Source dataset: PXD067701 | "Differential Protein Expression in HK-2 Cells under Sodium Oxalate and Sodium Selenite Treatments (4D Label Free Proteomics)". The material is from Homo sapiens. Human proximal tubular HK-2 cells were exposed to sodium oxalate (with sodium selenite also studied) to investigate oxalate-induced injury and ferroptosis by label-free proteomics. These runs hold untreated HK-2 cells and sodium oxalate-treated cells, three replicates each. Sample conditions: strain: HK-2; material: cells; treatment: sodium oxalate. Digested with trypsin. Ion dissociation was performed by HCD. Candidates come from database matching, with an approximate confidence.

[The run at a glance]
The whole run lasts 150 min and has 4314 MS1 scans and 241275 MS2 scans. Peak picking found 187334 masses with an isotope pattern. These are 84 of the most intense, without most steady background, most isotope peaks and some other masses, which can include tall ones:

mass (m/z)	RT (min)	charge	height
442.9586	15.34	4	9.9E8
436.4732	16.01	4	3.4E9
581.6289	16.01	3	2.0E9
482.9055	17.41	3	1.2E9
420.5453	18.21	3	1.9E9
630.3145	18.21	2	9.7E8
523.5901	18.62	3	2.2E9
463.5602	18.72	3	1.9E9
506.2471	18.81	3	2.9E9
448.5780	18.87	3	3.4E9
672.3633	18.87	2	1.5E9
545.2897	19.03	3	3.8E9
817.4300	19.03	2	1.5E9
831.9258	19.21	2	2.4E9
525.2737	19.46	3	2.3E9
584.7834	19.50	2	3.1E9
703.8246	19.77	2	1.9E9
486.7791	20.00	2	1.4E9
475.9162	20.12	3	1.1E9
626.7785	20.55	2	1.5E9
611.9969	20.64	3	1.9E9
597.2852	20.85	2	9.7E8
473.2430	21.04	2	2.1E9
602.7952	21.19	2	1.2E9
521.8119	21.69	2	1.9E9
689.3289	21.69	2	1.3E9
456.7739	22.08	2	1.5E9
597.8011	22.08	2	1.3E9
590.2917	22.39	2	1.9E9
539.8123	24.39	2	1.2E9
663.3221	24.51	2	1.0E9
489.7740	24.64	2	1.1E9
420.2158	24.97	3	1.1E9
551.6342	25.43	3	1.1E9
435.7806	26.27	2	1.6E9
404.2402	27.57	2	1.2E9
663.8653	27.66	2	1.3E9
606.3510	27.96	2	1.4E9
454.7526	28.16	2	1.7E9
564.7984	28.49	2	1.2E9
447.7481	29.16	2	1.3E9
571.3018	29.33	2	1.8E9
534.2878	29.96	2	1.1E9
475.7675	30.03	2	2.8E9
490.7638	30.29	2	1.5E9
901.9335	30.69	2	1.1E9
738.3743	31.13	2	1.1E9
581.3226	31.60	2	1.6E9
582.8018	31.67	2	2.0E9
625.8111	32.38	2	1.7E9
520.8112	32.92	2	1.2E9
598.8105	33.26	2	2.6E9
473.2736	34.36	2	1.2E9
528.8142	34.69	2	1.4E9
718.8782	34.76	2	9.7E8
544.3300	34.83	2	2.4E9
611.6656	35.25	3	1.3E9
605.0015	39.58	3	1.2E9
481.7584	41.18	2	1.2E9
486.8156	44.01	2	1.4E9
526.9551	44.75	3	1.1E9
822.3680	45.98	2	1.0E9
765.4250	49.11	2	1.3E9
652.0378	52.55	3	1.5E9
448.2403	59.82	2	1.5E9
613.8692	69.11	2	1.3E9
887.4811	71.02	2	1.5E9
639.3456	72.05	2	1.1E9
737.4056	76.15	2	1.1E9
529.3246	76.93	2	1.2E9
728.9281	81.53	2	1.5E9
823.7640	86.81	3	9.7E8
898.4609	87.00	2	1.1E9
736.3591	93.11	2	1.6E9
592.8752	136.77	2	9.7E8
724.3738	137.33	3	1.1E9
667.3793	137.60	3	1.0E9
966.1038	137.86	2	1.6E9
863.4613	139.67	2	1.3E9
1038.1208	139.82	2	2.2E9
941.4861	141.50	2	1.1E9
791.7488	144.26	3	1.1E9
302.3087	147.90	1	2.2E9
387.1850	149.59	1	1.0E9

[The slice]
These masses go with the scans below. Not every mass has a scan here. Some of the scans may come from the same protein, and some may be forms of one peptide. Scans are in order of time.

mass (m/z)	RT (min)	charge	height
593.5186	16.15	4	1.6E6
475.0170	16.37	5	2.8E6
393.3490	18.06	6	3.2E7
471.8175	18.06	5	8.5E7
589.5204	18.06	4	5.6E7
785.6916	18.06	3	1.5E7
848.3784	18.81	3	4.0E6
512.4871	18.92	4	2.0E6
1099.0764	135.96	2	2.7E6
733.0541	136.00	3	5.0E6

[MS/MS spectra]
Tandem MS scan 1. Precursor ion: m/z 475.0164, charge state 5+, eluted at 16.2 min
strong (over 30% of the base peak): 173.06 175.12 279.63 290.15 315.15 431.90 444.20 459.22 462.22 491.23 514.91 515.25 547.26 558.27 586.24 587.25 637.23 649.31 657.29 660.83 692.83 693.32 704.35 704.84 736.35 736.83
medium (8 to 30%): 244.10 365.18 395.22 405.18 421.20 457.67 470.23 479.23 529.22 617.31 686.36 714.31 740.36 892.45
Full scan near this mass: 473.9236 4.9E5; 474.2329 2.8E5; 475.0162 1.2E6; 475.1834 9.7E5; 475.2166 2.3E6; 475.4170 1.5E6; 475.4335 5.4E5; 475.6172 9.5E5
Fragment ions:
m/z 175.12: y1 +R
m/z 459.22: y3 +HM(ox)
m/z 547.26: y9^2
m/z 365.18: y9^3
m/z 649.31: y11^2 +GF
m/z 692.83: y12^2 +S
m/z 462.22: y12^3
m/z 736.35: y13^2 +S
m/z 491.23: y13^3
m/z 514.91: y14^3 +A
m/z 529.22: b6
m/z 586.24: b7 +G
m/z 657.29: b8 +A
m/z 714.31: b9 +G
m/z 395.22: y3-CH4SO
m/z 470.23: y8-NH3^2
m/z 617.31: y11-CH4SO^2
m/z 660.83: y12-CH4SO^2
m/z 244.10: int(AGD)
Interpretation: GGHGYGGAGDASSGFHGGHFVHM(ox)R (prob. 85%)

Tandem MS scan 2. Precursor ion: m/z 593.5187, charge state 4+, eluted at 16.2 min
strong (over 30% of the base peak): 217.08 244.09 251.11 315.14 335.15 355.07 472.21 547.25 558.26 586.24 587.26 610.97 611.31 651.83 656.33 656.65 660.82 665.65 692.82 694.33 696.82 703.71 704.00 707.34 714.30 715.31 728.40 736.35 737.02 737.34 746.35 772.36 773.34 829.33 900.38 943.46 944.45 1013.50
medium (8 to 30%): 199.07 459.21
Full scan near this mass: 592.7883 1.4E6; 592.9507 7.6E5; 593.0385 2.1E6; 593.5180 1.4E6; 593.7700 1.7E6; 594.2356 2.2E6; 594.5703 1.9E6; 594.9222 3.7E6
Same neutral mass as scan 1, in a different charge state and at about the same time. The peaks in common include scan 1's b7, b9, y9^2 and y12^2.
Fragment ions:
m/z 459.21: y3 +HM(ox)R
m/z 547.25: y9^2
m/z 692.82: y12^2 +SGF
m/z 586.24: b7
m/z 714.30: b9 +AG
m/z 829.33: b10 +D
m/z 900.38: b11 +A
m/z 660.82: y12-CH4SO^2
Interpretation: GGHGYGGAGDASSGFHGGHFVHM(ox)R (prob. 90%)

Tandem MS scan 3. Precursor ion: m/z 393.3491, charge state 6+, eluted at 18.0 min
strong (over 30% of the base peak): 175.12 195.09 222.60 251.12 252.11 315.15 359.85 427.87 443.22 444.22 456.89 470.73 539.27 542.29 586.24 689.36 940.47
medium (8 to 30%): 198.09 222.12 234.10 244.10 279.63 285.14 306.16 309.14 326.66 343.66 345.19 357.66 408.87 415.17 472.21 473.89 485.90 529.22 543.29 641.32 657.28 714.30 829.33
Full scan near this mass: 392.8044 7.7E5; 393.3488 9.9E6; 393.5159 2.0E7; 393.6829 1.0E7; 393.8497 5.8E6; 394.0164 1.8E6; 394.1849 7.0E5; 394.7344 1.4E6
Compared with scan 1, this peptide measures about 15.99 Da lighter. Shared peaks include that scan's b6, b7, b8, b9 and y1. Moved by the same mass, divided by the ion's charge: scan 1's y3 to 443.22, y9^2 to 539.27, y9^3 to 359.85, y11^2 to 641.32, y12^3 to 456.89.
Fragment ions:
m/z 175.12: y1 +R
m/z 306.16: y2 +M
m/z 443.22: y3 +H
m/z 222.12: y3^2
m/z 542.29: y4 +V
m/z 689.36: y5 +F
m/z 345.19: y5^2
m/z 940.47: y8 +GGH
m/z 470.73: y8^2
m/z 539.27: y9^2 +H
m/z 359.85: y9^3
m/z 408.87: y10^3 +F
m/z 641.32: y11^2 +G
m/z 427.87: y11^3
m/z 456.89: y12^3 +S
m/z 485.90: y13^3 +S
m/z 252.11: b3 +GGH
m/z 309.14: b4 +G
m/z 529.22: b6 +YG
m/z 586.24: b7 +G
m/z 657.28: b8 +A
m/z 714.30: b9 +G
m/z 357.66: b9^2
m/z 829.33: b10 +D
m/z 415.17: b10^2
m/z 234.10: b3-H2O
m/z 195.09: int(GH)
m/z 244.10: int(AGD)
m/z 285.14: int(FH)
Interpretation: GGHGYGGAGDASSGFHGGHFVHMR (prob. 99%)

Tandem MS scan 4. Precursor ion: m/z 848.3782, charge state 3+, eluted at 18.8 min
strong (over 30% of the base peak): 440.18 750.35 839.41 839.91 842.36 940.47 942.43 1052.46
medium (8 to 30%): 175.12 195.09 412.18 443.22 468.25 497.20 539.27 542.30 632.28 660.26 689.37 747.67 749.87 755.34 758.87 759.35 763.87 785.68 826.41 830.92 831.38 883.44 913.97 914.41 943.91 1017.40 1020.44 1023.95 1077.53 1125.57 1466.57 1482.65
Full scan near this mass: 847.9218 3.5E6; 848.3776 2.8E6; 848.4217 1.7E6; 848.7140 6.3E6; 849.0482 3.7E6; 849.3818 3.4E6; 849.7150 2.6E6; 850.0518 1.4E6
Compared with scan 3, this peptide measures about 188.06 Da heavier. The peaks in common include scan 3's y1, y3, y4, y5, y8 and y9^2. Moved by the same mass: scan 3's b3 to 440.18 (b5 here), b4 to 497.20 (b6 here), b10 to 1017.40 (b12 here).
Fragment ions:
m/z 175.12: y1 +R
m/z 443.22: y3 +HM
m/z 542.30: y4 +V
m/z 689.37: y5 +F
m/z 826.41: y6 +H
m/z 883.44: y7 +G
m/z 940.47: y8 +G
m/z 1077.53: y9 +H
m/z 539.27: y9^2
m/z 763.87: y14^2
m/z 942.43: y19^2
m/z 1023.95: y20^2 +Y
m/z 1052.46: y21^2 +G
m/z 785.68: y24^3 +GGH
m/z 440.18: b5
m/z 497.20: b6 +G
m/z 660.26: b7 +Y
m/z 1017.40: b12
m/z 1466.57: b17
m/z 412.18: a5
m/z 842.36: p-H2O^3
m/z 195.09: int(GH)
Interpretation: GMGGHGYGGAGDASSGFHGGHFVHMR (prob. 90%)

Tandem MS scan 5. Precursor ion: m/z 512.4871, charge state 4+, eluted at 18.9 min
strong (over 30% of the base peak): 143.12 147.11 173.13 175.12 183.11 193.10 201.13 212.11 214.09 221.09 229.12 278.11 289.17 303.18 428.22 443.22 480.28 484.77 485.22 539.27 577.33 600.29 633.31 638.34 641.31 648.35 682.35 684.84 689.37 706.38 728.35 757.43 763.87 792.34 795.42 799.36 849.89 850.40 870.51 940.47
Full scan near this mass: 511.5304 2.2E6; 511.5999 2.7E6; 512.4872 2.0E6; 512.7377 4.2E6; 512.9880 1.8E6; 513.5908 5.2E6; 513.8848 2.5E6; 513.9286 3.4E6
Compared with scan 3, this peptide measures about 308.13 Da lighter. Shared peaks include scan 3's y1, y3, y8, y9^2 and y11^2. Moved by the same mass: scan 3's b6 to 221.09 (b2 here), b7 to 278.11 (b3 here).
Fragment ions:
m/z 175.12: y1 +R
m/z 443.22: y3 +HM
m/z 940.47: y8
m/z 539.27: y9^2 +H
m/z 641.31: y11^2 +GF
m/z 728.35: y13^2 +SS
m/z 763.87: y14^2 +A
m/z 849.89: y16^2 +GD
m/z 221.09: b2 +YG
m/z 278.11: b3 +G
m/z 193.10: a2
Interpretation: YGGAGDASSGFHGGHFVHMR (prob. 90%)

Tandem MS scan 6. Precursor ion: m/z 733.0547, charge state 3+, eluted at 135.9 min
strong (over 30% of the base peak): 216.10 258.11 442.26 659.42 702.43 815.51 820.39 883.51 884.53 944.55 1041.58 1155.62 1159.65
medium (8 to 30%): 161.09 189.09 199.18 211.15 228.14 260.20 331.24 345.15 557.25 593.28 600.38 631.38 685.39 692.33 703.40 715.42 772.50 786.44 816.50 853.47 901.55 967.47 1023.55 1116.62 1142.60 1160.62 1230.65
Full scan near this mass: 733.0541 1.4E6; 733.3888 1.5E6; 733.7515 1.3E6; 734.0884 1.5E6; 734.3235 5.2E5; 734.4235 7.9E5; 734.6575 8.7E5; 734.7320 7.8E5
Fragment ions:
m/z 1159.65: y11
m/z 1230.65: y12 +A
m/z 189.09: b2 +ST
m/z 692.33: b7
m/z 820.39: b8 +Q
m/z 967.47: b9 +F
m/z 1142.60: y11-NH3
m/z 161.09: a2
Interpretation: STGEAFVQFASKEIAENALGK (prob. 90%)

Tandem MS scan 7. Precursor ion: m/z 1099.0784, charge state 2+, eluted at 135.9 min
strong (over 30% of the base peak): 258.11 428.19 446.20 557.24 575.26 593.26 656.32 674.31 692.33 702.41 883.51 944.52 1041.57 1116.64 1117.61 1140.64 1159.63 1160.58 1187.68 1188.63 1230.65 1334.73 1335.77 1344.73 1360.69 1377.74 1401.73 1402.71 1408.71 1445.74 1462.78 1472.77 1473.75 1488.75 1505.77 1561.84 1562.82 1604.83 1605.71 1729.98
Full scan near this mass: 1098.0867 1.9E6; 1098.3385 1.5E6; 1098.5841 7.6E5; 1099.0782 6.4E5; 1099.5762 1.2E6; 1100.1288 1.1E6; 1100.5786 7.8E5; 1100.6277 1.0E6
The same neutral mass as scan 6, at another charge and at about the same time. Shared peaks include that scan's b7, y11 and y12.
Fragment ions:
m/z 944.52: y9
m/z 1159.63: y11 +SK
m/z 1230.65: y12 +A
m/z 1377.74: y13 +F
m/z 1505.77: y14 +Q
m/z 1604.83: y15 +V
m/z 593.26: b6
m/z 692.33: b7 +V
m/z 1360.69: y13-NH3
m/z 1488.75: y14-NH3
m/z 428.19: b5-H2O
m/z 674.31: b7-H2O
m/z 258.11: int(GEA)
Interpretation: STGEAFVQFASKEIAENALGK (prob. 90%)

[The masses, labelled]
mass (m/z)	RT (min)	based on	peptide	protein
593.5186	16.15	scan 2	GGHGYGGAGDASSGFHGGHFVHM(ox)R	HNRNPH3
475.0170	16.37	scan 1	GGHGYGGAGDASSGFHGGHFVHM(ox)R	HNRNPH3
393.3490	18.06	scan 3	GGHGYGGAGDASSGFHGGHFVHMR	HNRNPH3
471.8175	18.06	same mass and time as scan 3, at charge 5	GGHGYGGAGDASSGFHGGHFVHMR	HNRNPH3
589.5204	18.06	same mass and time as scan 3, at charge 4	GGHGYGGAGDASSGFHGGHFVHMR	HNRNPH3
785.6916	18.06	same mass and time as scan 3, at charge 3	GGHGYGGAGDASSGFHGGHFVHMR	HNRNPH3
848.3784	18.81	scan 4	GMGGHGYGGAGDASSGFHGGHFVHMR	HNRNPH3
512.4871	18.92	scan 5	YGGAGDASSGFHGGHFVHMR	HNRNPH3
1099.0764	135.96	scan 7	STGEAFVQFASKEIAENALGK	HNRNPH3
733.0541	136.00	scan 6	STGEAFVQFASKEIAENALGK	HNRNPH3

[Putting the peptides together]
- Scans 1, 2, 3, 4, 5, 6 and 7: 4 peptides of Heterogeneous nuclear ribonucleoprotein H3 (HNRNPH3, P31942). These scans cover residues 56-76 and 175-200 of its 346 residues.